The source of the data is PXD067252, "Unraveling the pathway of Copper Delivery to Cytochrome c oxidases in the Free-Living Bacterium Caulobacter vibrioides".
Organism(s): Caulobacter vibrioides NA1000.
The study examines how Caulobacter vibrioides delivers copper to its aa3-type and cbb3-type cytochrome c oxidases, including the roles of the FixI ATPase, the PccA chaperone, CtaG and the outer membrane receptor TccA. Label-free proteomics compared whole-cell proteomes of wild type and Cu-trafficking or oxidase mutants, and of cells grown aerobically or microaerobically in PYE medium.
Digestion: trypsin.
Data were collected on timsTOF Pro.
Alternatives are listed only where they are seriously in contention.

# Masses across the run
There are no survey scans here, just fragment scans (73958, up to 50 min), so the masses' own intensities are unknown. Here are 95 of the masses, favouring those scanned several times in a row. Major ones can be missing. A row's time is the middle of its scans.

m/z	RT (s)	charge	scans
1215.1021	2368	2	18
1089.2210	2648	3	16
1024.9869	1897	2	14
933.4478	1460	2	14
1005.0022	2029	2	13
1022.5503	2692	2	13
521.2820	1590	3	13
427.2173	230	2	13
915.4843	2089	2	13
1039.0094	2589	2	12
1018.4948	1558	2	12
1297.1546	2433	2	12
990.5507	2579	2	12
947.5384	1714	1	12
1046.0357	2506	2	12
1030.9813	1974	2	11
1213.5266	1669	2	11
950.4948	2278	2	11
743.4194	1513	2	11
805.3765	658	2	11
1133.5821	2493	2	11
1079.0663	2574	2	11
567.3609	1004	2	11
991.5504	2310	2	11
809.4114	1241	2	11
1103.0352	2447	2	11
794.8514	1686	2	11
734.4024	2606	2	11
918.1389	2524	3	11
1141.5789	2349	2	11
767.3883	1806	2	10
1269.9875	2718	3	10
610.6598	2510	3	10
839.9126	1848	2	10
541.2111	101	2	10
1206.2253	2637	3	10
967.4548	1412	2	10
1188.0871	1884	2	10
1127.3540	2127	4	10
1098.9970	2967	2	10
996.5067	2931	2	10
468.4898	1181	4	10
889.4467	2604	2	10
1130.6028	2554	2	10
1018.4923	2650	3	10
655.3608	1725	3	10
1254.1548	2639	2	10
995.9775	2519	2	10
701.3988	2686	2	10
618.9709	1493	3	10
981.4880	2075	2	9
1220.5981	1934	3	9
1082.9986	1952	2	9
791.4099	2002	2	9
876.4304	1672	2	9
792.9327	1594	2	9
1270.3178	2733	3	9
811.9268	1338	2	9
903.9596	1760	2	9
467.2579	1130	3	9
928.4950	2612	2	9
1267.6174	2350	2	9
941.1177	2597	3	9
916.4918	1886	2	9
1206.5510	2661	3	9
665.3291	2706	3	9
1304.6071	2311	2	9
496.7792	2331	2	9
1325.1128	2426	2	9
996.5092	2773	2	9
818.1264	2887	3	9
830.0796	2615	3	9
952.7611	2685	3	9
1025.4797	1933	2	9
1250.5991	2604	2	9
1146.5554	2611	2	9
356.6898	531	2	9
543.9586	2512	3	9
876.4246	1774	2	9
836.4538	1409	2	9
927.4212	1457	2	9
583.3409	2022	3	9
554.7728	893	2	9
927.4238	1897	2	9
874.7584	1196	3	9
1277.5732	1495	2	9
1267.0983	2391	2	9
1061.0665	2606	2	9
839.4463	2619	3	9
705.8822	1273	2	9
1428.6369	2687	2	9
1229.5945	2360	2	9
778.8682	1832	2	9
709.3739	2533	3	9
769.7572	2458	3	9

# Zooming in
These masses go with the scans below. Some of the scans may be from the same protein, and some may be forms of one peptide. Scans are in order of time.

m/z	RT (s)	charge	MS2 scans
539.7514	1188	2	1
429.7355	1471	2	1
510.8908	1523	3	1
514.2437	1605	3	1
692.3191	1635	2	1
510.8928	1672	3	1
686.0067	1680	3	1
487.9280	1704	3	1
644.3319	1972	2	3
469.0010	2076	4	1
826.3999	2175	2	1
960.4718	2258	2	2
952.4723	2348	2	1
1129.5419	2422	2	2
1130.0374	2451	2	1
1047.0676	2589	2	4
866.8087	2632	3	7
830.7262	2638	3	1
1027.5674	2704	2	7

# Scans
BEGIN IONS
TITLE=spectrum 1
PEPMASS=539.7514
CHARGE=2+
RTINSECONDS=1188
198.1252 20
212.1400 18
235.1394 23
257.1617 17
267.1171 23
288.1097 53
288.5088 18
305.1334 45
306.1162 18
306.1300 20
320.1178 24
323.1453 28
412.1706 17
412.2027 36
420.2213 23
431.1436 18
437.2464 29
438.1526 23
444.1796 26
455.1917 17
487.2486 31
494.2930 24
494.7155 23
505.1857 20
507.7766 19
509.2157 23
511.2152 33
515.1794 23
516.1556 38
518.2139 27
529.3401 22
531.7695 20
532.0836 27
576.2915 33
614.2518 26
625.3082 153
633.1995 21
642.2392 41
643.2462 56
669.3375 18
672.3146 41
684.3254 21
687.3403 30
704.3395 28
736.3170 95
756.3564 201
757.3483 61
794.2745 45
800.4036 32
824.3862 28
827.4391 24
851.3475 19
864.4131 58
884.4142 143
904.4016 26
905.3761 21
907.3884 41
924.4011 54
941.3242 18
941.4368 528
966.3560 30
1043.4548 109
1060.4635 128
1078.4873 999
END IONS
Suggested sequence: HGQMGMYVR
Est. probability: 0.99
From: Probable glycine dehydrogenase (decarboxylating) subunit 2 (gcvPB, Q9A354)
Ion assignments: {"prec": 1078.49, "y8": 941.44, "y6": 756.36, "y5": 625.31, "y7": 884.41, "y8-NH3": 924.40, "b3-H2O": 305.13, "b6": 642.24, "b5": 511.22, "y3": 437.25, "b3": 323.15, "b8-NH3 2+": 444.18, "a6": 614.25, "y3-NH3": 420.22, "b3-NH3": 306.12, "y2-NH3": 257.16}

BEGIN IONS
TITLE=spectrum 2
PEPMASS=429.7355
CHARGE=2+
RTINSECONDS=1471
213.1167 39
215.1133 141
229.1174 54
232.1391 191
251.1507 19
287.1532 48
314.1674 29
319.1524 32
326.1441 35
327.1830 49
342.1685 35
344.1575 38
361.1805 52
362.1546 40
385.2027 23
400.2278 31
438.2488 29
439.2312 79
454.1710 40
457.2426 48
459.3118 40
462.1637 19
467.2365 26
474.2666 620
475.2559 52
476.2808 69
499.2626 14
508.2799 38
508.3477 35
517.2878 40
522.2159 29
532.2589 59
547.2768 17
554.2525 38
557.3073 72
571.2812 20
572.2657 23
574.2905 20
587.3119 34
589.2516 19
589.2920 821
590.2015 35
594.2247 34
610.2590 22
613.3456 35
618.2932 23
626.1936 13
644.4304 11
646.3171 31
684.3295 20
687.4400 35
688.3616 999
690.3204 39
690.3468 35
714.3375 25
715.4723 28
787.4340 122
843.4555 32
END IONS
Suggested sequence: AVVDLEGR
Est. probability: 0.99
From: TonB-dependent outer membrane receptor (CCNA_01738, A0A0H3C848)
Ion assignments: {"y6": 688.36, "y5": 589.29, "y4": 474.27, "y2": 232.14, "y2-NH3": 215.11, "y7": 787.43, "internal-DL": 229.12, "y3": 361.18, "y4-NH3": 457.24, "y3-NH3": 344.16, "internal-VVD": 314.17, "b4": 385.20, "y5-NH3": 572.27, "y5-H2O": 571.28}

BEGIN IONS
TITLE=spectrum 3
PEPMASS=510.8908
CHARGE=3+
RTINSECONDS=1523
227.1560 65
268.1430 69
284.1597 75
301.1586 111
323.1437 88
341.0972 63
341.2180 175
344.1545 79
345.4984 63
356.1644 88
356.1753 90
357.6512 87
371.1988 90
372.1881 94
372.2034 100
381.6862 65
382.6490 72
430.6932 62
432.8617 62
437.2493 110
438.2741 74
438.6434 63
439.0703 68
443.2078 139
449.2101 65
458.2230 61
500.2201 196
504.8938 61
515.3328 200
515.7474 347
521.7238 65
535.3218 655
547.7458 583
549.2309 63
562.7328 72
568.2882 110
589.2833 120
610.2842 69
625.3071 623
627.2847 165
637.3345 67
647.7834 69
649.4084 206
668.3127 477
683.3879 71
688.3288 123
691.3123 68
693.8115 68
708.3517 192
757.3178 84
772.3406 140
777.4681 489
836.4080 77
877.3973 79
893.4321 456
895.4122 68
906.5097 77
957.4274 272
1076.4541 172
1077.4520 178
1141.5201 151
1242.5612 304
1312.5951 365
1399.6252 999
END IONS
Suggested sequence: MSAFHGQM[Oxidation]GMYVR
Est. probability: 0.99
From: Probable glycine dehydrogenase (decarboxylating) subunit 2 (gcvPB, Q9A354)
Ion assignments: {"y12": 1399.63, "y5": 625.31, "y9 2+": 547.75, "y8-CH4SO": 893.43, "y11": 1312.60, "y9-CH4SO 2+": 515.75, "y8": 957.43, "y6-CH4SO": 708.35, "y9-NH3": 1077.45, "y6": 772.34, "y3": 437.25, "y4": 568.29, "internal-HGQ": 323.14, "y7-CH4SO": 836.41, "y12-H2O 2+": 691.31, "prec-H2O 3+": 504.89}

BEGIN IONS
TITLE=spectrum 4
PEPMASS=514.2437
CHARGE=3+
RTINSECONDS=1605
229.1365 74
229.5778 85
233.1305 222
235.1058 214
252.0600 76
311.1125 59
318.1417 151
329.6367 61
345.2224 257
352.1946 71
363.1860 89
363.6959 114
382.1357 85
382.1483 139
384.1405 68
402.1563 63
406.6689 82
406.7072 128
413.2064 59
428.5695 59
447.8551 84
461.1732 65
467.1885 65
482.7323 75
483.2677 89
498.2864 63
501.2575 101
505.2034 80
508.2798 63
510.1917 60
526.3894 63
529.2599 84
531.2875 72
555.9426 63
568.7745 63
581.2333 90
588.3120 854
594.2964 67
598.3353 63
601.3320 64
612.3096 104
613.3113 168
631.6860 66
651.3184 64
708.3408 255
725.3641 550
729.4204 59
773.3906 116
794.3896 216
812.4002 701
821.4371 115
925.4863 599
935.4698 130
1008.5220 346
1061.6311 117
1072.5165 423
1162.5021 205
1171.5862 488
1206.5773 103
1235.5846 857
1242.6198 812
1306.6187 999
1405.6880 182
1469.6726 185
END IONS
Suggested sequence: AYAYM[Oxidation]LSHGADGLR
Est. probability: 0.99
From: Probable glycine dehydrogenase (decarboxylating) subunit 2 (gcvPB, Q9A354)
Ion assignments: {"y12": 1306.62, "y11": 1235.58, "y6": 588.31, "y12-CH4SO": 1242.62, "y8": 812.40, "y9": 925.49, "y7": 725.36, "y11-CH4SO": 1171.59, "y10": 1072.52, "y10-CH4SO": 1008.52, "y3": 345.22, "y7-NH3": 708.34, "y8-H2O": 794.39, "b2": 235.11, "y13": 1469.67, "y13-CH4SO": 1405.69, "y8 2+": 406.71, "y7 2+": 363.19, "y5": 531.29}

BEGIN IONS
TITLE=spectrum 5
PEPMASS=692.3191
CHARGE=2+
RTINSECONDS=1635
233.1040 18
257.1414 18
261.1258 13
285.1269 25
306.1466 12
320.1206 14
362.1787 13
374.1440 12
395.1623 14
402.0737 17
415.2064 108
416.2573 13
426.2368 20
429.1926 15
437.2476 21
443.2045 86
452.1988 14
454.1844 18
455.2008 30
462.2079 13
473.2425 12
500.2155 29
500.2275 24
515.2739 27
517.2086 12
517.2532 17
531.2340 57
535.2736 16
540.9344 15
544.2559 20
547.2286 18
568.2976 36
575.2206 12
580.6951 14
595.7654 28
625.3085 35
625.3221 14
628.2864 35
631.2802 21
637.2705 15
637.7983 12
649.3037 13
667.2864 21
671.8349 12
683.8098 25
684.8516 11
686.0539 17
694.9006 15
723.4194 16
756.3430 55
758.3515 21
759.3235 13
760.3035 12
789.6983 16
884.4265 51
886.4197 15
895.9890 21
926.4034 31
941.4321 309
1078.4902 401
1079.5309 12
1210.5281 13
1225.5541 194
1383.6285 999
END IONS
Against scan 1, this peptide measures about 305.14 Da heavier. Shared peaks include scan 1's y3, y5, y6, y7 and y8. Shifted by that mass: scan 1's b3 to 628.29 (b6 here).
Suggested sequence: SAFHGQMGMYVR
Est. probability: 0.99
From: Probable glycine dehydrogenase (decarboxylating) subunit 2 (gcvPB, Q9A354)
Ion assignments: {"prec": 1383.63, "y9": 1078.49, "y8": 941.43, "y10": 1225.55, "a4": 415.21, "b4": 443.20, "y9-NH3 2+": 531.23, "y6": 756.34, "y7": 884.43, "y4": 568.30, "y5": 625.31, "b6": 628.29, "prec-NH3 2+": 683.81, "b5": 500.23, "y3": 437.25, "internal-HGQM": 454.18, "b7": 759.32, "b3": 306.15}

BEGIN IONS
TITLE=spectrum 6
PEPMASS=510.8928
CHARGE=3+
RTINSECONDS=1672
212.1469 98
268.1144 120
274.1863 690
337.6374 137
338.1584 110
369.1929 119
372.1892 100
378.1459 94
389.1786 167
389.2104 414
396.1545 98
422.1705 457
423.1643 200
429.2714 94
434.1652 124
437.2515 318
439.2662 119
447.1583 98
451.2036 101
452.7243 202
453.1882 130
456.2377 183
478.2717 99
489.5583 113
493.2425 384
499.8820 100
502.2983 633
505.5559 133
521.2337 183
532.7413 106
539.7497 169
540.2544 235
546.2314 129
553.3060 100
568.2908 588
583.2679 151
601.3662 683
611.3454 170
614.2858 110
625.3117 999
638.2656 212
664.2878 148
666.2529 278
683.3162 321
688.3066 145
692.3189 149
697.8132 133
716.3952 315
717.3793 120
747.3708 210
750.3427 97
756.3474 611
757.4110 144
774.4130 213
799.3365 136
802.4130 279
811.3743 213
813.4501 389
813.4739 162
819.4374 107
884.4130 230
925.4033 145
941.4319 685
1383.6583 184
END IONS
The same precursor as scan 3, but 2 min later. A modification may sit on another residue here, which would move the fragments between the two sites. Recurring here: that scan's y3, y4 and y5.
Suggested sequence: M[Oxidation]SAFHGQMGMYVR
Est. probability: 0.99
From: Probable glycine dehydrogenase (decarboxylating) subunit 2 (gcvPB, Q9A354)
Ion assignments: {"y5": 625.31, "y2": 274.19, "y8": 941.43, "y6": 756.35, "y4": 568.29, "y12-H2O 2+": 683.32, "y3": 437.25, "y7": 884.41, "y9 2+": 539.75, "b4-CH4SO": 389.18, "y12 2+": 692.32, "prec-CH4SO 3+": 489.56, "internal-GMYV": 451.20}

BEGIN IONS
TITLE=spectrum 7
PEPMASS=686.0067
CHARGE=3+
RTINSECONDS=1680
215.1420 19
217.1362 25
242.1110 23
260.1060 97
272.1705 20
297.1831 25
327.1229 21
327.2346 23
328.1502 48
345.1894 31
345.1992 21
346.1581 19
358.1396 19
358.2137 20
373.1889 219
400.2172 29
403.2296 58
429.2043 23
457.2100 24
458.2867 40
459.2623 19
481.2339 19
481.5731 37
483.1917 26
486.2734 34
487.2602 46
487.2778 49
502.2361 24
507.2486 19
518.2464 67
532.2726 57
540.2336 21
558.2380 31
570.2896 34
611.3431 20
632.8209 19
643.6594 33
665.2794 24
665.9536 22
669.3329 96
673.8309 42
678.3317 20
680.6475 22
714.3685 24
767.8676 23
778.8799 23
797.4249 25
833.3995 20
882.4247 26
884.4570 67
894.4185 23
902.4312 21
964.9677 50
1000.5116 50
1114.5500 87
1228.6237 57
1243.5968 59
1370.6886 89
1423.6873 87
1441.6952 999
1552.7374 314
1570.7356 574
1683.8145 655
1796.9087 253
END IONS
Suggested sequence: GAMLIEPTETESKHELDR
Est. probability: 0.99
From: Probable glycine dehydrogenase (decarboxylating) subunit 2 (gcvPB, Q9A354)
Ion assignments: {"y12": 1441.70, "y14": 1683.81, "y13": 1570.74, "y13-H2O": 1552.74, "y15": 1796.91, "b4": 373.19, "b3": 260.11, "y5": 669.33, "y12-H2O": 1423.69, "y9": 1114.55, "y7": 884.46, "y10": 1243.60, "y3": 403.23, "y4": 532.27, "internal-EPT": 328.15, "internal-MLIE": 487.26, "b5": 486.27, "internal-PTETE": 558.24, "y6": 797.42, "y14-H2O 2+": 833.40, "internal-MLI": 358.21, "y8 2+": 507.25}

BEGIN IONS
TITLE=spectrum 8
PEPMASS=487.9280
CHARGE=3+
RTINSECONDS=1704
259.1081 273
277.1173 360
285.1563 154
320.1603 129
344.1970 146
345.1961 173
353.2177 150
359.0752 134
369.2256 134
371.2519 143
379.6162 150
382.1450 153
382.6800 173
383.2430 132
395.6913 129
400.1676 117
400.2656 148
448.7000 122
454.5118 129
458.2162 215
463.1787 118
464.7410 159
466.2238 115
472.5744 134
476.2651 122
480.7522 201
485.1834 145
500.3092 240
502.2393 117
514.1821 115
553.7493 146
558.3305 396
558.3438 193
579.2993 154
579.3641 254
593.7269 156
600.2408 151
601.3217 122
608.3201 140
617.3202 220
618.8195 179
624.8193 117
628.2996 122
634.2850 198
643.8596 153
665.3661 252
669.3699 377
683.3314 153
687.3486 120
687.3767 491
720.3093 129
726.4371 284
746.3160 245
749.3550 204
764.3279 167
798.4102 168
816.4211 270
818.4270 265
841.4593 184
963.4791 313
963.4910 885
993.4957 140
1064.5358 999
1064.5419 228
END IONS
Suggested sequence: ANVLTFEEGTPKR
Est. probability: 0.99
From: TonB-dependent outer membrane receptor (CCNA_01738, A0A0H3C848)
Ion assignments: {"y9": 1064.54, "y8": 963.49, "y6": 687.38, "y5": 558.33, "y6-H2O": 669.37, "y7": 816.42, "y7-H2O": 798.41, "b3": 285.16, "y3": 400.27, "y6 2+": 344.20, "y3-NH3": 383.24, "y12-NH3 2+": 687.35, "internal-FEEG": 463.18}

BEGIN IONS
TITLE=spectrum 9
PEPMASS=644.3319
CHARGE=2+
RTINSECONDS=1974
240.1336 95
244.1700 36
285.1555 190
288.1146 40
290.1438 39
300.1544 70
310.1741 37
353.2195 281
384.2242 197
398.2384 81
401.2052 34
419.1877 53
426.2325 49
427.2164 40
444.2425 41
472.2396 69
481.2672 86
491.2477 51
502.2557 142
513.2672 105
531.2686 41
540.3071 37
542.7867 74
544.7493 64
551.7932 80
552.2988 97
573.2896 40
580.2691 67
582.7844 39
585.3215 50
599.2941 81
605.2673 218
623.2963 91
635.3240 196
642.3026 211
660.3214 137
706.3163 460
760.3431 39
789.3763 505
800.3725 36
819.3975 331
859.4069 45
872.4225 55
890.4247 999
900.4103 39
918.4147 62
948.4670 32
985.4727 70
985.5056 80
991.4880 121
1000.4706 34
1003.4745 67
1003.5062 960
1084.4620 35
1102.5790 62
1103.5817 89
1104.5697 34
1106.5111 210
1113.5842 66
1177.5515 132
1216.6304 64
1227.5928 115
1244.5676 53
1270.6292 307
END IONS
Suggested sequence: no confident match

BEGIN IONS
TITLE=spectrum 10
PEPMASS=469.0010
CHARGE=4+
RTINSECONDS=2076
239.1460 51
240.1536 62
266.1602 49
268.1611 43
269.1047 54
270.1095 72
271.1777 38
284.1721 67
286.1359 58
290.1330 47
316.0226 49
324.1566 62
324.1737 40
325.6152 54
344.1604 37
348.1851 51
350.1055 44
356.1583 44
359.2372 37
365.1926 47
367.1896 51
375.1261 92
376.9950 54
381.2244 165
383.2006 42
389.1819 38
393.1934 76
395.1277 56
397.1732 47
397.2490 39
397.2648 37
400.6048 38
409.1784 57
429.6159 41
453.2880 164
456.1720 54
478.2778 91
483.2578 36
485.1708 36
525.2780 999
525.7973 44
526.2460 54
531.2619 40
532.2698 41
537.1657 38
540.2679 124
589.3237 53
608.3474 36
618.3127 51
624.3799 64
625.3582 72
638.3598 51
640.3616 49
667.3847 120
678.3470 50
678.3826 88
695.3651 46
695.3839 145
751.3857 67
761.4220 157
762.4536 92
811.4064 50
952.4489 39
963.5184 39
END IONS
Suggested sequence: unknown

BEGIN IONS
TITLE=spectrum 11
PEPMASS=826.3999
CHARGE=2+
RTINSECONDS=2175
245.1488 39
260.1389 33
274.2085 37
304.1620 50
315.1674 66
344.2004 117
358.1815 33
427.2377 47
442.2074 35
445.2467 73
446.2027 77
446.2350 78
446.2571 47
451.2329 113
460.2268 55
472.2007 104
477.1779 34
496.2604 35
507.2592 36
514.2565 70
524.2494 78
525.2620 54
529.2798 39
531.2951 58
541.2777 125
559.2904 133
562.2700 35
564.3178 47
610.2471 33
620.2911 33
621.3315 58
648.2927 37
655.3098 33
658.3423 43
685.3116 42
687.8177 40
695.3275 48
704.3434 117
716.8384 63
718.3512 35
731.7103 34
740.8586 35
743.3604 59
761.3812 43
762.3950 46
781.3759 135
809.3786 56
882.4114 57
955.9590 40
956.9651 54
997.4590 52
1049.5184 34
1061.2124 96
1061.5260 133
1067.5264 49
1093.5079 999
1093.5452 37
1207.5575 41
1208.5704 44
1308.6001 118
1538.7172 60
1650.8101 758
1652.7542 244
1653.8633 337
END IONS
Suggested sequence: IMVTNPNTC[Carbamidomethyl]GLFER
Est. probability: 0.99
From: Probable glycine dehydrogenase (decarboxylating) subunit 2 (gcvPB, Q9A354)
Ion assignments: {"y9": 1093.51, "y6": 781.38, "b5": 559.29, "b5-H2O": 541.28, "y11": 1308.60, "b3": 344.20, "y12 2+": 704.34, "y3": 451.23, "b4": 445.25, "internal-VTN": 315.17, "y13": 1538.72, "y5": 621.33, "a5": 531.30, "y7": 882.41, "y2": 304.16, "y12-H2O 2+": 695.33, "y4": 564.32, "b4-H2O": 427.24, "y10 13C": 1208.57, "y10": 1207.56}

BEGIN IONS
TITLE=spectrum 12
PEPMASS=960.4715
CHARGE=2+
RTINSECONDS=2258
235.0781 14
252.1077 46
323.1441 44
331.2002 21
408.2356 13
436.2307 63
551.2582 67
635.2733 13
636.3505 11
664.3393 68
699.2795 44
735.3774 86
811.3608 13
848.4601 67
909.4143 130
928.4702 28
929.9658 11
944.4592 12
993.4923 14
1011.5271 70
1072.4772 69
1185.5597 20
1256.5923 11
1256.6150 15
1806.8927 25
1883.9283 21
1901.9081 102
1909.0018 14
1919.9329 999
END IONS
Suggested sequence: NHAIDLALYPLGSC[Carbamidomethyl]TM[Oxidation]K
Est. probability: 0.99
From: Probable glycine dehydrogenase (decarboxylating) subunit 2 (gcvPB, Q9A354)
Ion assignments: {"prec": 1919.93, "y8": 909.41, "b7": 735.38, "b9": 1011.53, "y9": 1072.48, "b6": 664.34, "b5": 551.26, "b8": 848.46, "b4": 436.23, "b2": 252.11, "y6": 699.28, "b3": 323.14, "prec-CH4SO 2+": 928.47, "y10": 1185.56, "b2-NH3": 235.08, "a4": 408.24, "y11": 1256.59}

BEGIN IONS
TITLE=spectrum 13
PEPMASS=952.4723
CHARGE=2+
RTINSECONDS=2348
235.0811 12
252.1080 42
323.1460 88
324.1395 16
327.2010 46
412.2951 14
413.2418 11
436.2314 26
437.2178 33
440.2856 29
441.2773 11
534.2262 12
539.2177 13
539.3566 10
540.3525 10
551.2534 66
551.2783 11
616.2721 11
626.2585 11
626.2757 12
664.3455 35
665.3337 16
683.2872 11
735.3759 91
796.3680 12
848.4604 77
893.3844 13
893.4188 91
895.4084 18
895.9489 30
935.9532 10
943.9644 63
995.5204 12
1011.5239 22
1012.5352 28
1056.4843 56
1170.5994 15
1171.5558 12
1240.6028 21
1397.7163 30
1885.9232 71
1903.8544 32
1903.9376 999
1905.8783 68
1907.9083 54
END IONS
Relative to scan 12, the neutral mass is about 16.00 Da lighter. The peaks in common include scan 12's b2, b3, b4, b5, b6, b7, b8 and b9. Moved by the same mass: scan 12's y6 to 683.29, y8 to 893.42, y9 to 1056.48, y11 to 1240.60.
Suggested sequence: NHAIDLALYPLGSC[Carbamidomethyl]TMK
Est. probability: 0.99
From: Probable glycine dehydrogenase (decarboxylating) subunit 2 (gcvPB, Q9A354)
Ion assignments: {"prec": 1903.94, "y8": 893.42, "b7": 735.38, "b3": 323.15, "b8": 848.46, "b5": 551.25, "prec-NH3 2+": 943.96, "y9": 1056.48, "b2": 252.11, "b6": 664.35, "b4": 436.23, "b9": 1011.52, "y11": 1240.60, "b2-NH3": 235.08, "b5-NH3": 534.23, "y7": 796.37, "internal-PLGSC[Carbamidomethyl]T": 616.27, "internal-AIDL": 413.24, "y6": 683.29, "y5": 626.26}
Further peaks fit a co-eluting peptide: VNLIVNEETTGQVADFR/2 at m/z 952.99, with b3 327.20, b4 440.29, b5 539.36, b9 1012.54, b11 1170.60, b13 1397.72

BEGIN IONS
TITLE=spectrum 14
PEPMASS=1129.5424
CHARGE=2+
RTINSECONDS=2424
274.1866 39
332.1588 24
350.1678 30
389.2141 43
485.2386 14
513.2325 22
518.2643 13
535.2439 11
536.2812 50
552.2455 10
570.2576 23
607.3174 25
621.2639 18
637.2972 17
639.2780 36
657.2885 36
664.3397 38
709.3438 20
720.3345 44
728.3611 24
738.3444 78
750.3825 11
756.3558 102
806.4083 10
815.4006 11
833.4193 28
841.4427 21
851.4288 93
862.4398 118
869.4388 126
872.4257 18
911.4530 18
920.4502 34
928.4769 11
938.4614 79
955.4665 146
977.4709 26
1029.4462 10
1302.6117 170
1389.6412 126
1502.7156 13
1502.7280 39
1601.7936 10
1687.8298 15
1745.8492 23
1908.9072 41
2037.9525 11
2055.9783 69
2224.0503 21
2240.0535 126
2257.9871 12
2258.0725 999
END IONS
Suggested sequence: TTFYGSVLSPNNDPTGAFDVR
Est. probability: 0.99
From: TonB-dependent outer membrane receptor (CCNA_01738, A0A0H3C848)
Ion assignments: {"prec": 2258.07, "y12": 1302.61, "b8": 869.44, "y13": 1389.64, "y8": 862.44, "b7": 756.36, "b8-H2O": 851.43, "b9-H2O": 938.46, "b7-H2O": 738.34, "y19": 2055.98, "y4": 536.28, "y3": 389.21, "y18": 1908.91, "y14": 1502.73, "y2": 274.19, "y6": 664.34, "b6-H2O": 639.28, "b6": 657.29, "b3": 350.17, "y9": 977.47, "y5": 607.32, "b3-H2O": 332.16, "a7": 728.36, "y17": 1745.85, "b5": 570.26, "b4": 513.23, "a8": 841.44, "a4": 485.24, "y4-H2O": 518.26, "y19-H2O": 2037.95, "b5-H2O": 552.25, "y15": 1601.79}

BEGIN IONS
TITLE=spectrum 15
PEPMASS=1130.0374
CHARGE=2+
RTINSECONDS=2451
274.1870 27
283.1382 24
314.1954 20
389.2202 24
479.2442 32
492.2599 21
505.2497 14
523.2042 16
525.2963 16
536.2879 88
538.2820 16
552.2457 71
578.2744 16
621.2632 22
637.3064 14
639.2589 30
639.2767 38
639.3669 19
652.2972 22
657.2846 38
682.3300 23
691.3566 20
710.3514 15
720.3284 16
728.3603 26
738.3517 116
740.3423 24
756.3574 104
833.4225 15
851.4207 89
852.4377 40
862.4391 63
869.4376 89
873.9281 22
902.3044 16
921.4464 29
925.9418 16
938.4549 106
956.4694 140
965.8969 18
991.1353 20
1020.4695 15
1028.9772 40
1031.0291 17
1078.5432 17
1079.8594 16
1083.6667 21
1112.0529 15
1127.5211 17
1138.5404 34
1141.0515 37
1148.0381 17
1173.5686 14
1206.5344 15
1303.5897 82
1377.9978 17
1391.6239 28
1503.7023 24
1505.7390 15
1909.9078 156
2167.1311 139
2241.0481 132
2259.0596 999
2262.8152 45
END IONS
Against scan 14, the neutral mass is about 0.99 Da heavier. Recurring here: that scan's b6, b7, b8, y2, y4 and y8. Moved by the same mass: that scan's y12 to 1303.59, y14 to 1503.70, y18 to 1909.91.
Suggested sequence: TTFYGSVLSPNN[Deamidated]DPTGAFDVR
Est. probability: 0.55
Next best: TTFYGSVLSPN[Deamidated]NDPTGAFDVR (prob. 0.45)
The site of the modification is ambiguous.
From: TonB-dependent outer membrane receptor (CCNA_01738, A0A0H3C848)
Ion assignments (top candidate): {"prec": 2259.06, "y18": 1909.91, "b9": 956.47, "b7-H2O": 738.35, "b9-H2O": 938.45, "b7": 756.36, "b8-H2O": 851.42, "b8": 869.44, "y4": 536.29, "y12": 1303.59, "b5-H2O": 552.25, "y8": 862.44, "y19 2+": 1028.98, "b6-H2O": 639.28, "b6": 657.28, "y2": 274.19, "a7": 728.36, "y14": 1503.70, "y12 2+": 652.30, "y19-NH3 2+": 1020.47, "y11": 1206.53}

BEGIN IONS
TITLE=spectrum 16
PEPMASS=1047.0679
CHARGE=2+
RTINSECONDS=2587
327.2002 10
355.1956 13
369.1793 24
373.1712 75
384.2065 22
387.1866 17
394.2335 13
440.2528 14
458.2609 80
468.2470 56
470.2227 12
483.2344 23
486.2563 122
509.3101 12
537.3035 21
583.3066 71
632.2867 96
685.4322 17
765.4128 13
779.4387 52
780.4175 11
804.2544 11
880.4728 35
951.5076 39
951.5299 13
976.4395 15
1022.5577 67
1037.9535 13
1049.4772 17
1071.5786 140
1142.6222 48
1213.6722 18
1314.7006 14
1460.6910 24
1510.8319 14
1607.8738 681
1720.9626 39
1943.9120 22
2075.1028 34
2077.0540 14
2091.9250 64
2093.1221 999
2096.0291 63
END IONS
Suggested sequence: TGVDLPPVTAAPSSDLNGLLR
Est. probability: 0.90
From: Probable glycine dehydrogenase (decarboxylating) subunit 2 (gcvPB, Q9A354)
Ion assignments: {"prec": 2093.12, "y16": 1607.87, "y10": 1071.58, "b5": 486.26, "a5": 458.26, "b4": 373.17, "b6": 583.31, "b11": 1022.56, "b5-H2O": 468.25, "b8": 779.44, "y11": 1142.62, "y17": 1720.96, "b10": 951.51, "b9": 880.47, "internal-PPVTAA": 537.30, "y12": 1213.67, "y6": 685.43, "y13": 1314.70, "internal-PVTAA": 440.25, "y15": 1510.83}

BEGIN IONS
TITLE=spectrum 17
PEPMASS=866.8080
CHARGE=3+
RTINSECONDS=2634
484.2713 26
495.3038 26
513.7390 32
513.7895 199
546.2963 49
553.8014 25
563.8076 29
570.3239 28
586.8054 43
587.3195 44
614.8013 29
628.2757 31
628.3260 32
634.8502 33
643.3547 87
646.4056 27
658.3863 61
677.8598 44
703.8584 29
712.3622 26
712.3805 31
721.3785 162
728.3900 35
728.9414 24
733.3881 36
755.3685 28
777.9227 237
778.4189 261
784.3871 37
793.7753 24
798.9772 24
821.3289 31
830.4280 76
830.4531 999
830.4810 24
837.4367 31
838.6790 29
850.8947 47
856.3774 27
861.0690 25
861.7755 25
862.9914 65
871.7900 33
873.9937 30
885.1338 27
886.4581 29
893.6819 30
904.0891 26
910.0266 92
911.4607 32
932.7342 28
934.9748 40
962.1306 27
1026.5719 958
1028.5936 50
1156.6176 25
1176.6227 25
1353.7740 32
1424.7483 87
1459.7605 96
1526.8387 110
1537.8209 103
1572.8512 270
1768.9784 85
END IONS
Suggested sequence: TDVTKLPTTNTLSSLPVPPSLFNR
Est. probability: 0.45
Next best: TDVTKLPTTNTISSLPVPPSLFNR (prob. 0.45)
Leucine and isoleucine cannot be told apart here.
From: TonB-dependent outer membrane receptor (CCNA_01738, A0A0H3C848)
Ion assignments (top candidate): {"y7": 830.45, "y9": 1026.57, "b15": 1572.85, "b15-NH3 2+": 778.42, "b15-H2O 2+": 777.92, "y9 2+": 513.79, "b14-H2O 2+": 721.38, "b14": 1459.76, "b12 2+": 643.35, "b17": 1768.98, "b6": 658.39, "b13-H2O 2+": 677.86, "b11 2+": 586.81, "y6": 733.39, "b12-NH3 2+": 634.85, "internal-PTTNTL": 628.33, "y10 2+": 570.32}

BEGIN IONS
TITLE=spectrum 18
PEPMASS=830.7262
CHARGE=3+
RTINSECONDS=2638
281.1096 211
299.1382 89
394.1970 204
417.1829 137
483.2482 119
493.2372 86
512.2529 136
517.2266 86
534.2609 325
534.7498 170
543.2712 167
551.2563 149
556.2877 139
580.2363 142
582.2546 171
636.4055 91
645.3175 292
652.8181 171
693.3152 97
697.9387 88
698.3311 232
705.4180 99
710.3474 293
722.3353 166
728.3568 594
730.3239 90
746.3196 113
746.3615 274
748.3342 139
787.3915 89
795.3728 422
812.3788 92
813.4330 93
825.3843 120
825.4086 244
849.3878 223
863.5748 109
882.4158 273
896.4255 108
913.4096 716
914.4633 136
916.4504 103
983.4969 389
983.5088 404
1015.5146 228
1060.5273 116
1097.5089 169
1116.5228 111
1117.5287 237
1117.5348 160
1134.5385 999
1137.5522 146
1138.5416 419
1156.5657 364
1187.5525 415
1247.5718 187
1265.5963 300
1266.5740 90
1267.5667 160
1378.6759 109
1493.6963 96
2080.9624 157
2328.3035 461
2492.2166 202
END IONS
Suggested sequence: TPANVNTTNATAFTGFSPFGFN[Deamidated]GR
Est. probability: 0.85
From: TonB-dependent outer membrane receptor (CCNA_01738, A0A0H3C848)
Ion assignments: {"y7": 795.37, "b12-H2O": 1138.54, "y11": 1187.55, "b12": 1156.57, "y8": 882.42, "y6": 698.33, "y10-H2O 2+": 534.75, "y5": 551.26, "y22-H2O 2+": 1137.55, "b5": 483.25, "b9-NH3": 896.43}

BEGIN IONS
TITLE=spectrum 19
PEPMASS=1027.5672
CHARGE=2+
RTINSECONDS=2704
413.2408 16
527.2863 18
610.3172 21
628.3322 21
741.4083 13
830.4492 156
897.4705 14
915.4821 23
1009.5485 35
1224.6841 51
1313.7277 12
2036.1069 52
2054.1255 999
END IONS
Suggested sequence: LPTTNTLSSLPVPPSLFNR
Est. probability: 0.45
Next best: LPTTNTISSLPVPPSLFNR (prob. 0.45)
Leucine and isoleucine cannot be told apart here.
From: TonB-dependent outer membrane receptor (CCNA_01738, A0A0H3C848)
Ion assignments (top candidate): {"prec": 2054.13, "y7": 830.45, "b12": 1224.68, "y9-NH3": 1009.55, "b9": 915.48, "b6": 628.33, "b6-H2O": 610.32, "b5": 527.29, "b4": 413.24, "b9-H2O": 897.47, "b7": 741.41, "y12": 1313.73}

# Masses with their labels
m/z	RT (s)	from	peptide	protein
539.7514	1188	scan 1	HGQMGMYVR	gcvPB
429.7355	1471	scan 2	AVVDLEGR	TonB-dependent outer membrane receptor (A0A0H3C848)
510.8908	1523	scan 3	MSAFHGQM[Oxidation]GMYVR	gcvPB
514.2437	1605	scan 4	AYAYM[Oxidation]LSHGADGLR	gcvPB
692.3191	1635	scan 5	SAFHGQMGMYVR	gcvPB
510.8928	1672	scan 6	M[Oxidation]SAFHGQMGMYVR	gcvPB
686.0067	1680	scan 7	GAMLIEPTETESKHELDR	gcvPB
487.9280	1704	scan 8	ANVLTFEEGTPKR	TonB-dependent outer membrane receptor (A0A0H3C848)
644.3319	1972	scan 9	unassigned	-
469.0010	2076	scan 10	unassigned	-
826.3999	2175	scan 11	IMVTNPNTC[Carbamidomethyl]GLFER	gcvPB
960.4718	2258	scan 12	NHAIDLALYPLGSC[Carbamidomethyl]TM[Oxidation]K	gcvPB
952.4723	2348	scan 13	NHAIDLALYPLGSC[Carbamidomethyl]TMK	gcvPB
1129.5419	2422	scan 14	TTFYGSVLSPNNDPTGAFDVR	TonB-dependent outer membrane receptor (A0A0H3C848)
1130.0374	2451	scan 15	TTFYGSVLSPNN[Deamidated]DPTGAFDVR (site uncertain)	TonB-dependent outer membrane receptor (A0A0H3C848)
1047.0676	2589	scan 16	TGVDLPPVTAAPSSDLNGLLR	gcvPB
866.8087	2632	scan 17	TDVTKLPTTNTLSSLPVPPSLFNR (I or L uncertain)	TonB-dependent outer membrane receptor (A0A0H3C848)
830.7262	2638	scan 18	TPANVNTTNATAFTGFSPFGFN[Deamidated]GR	TonB-dependent outer membrane receptor (A0A0H3C848)
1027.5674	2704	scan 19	LPTTNTLSSLPVPPSLFNR (I or L uncertain)	TonB-dependent outer membrane receptor (A0A0H3C848)

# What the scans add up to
- Scans 1, 3, 4, 5, 6, 7, 11, 12, 13 and 16: 8 peptides of Probable glycine dehydrogenase (decarboxylating) subunit 2 (gcvPB, Q9A354). These scans cover residues 45-65, 90-106, 237-250, 352-378 and 451-468 of its 524 residues.
- Scans 2, 8, 14, 15, 17, 18 and 19: 6 peptides of TonB-dependent outer membrane receptor (CCNA_01738, A0A0H3C848). These scans cover residues 665-701, 720-740, 745-752 and 776-799 of its 809 residues.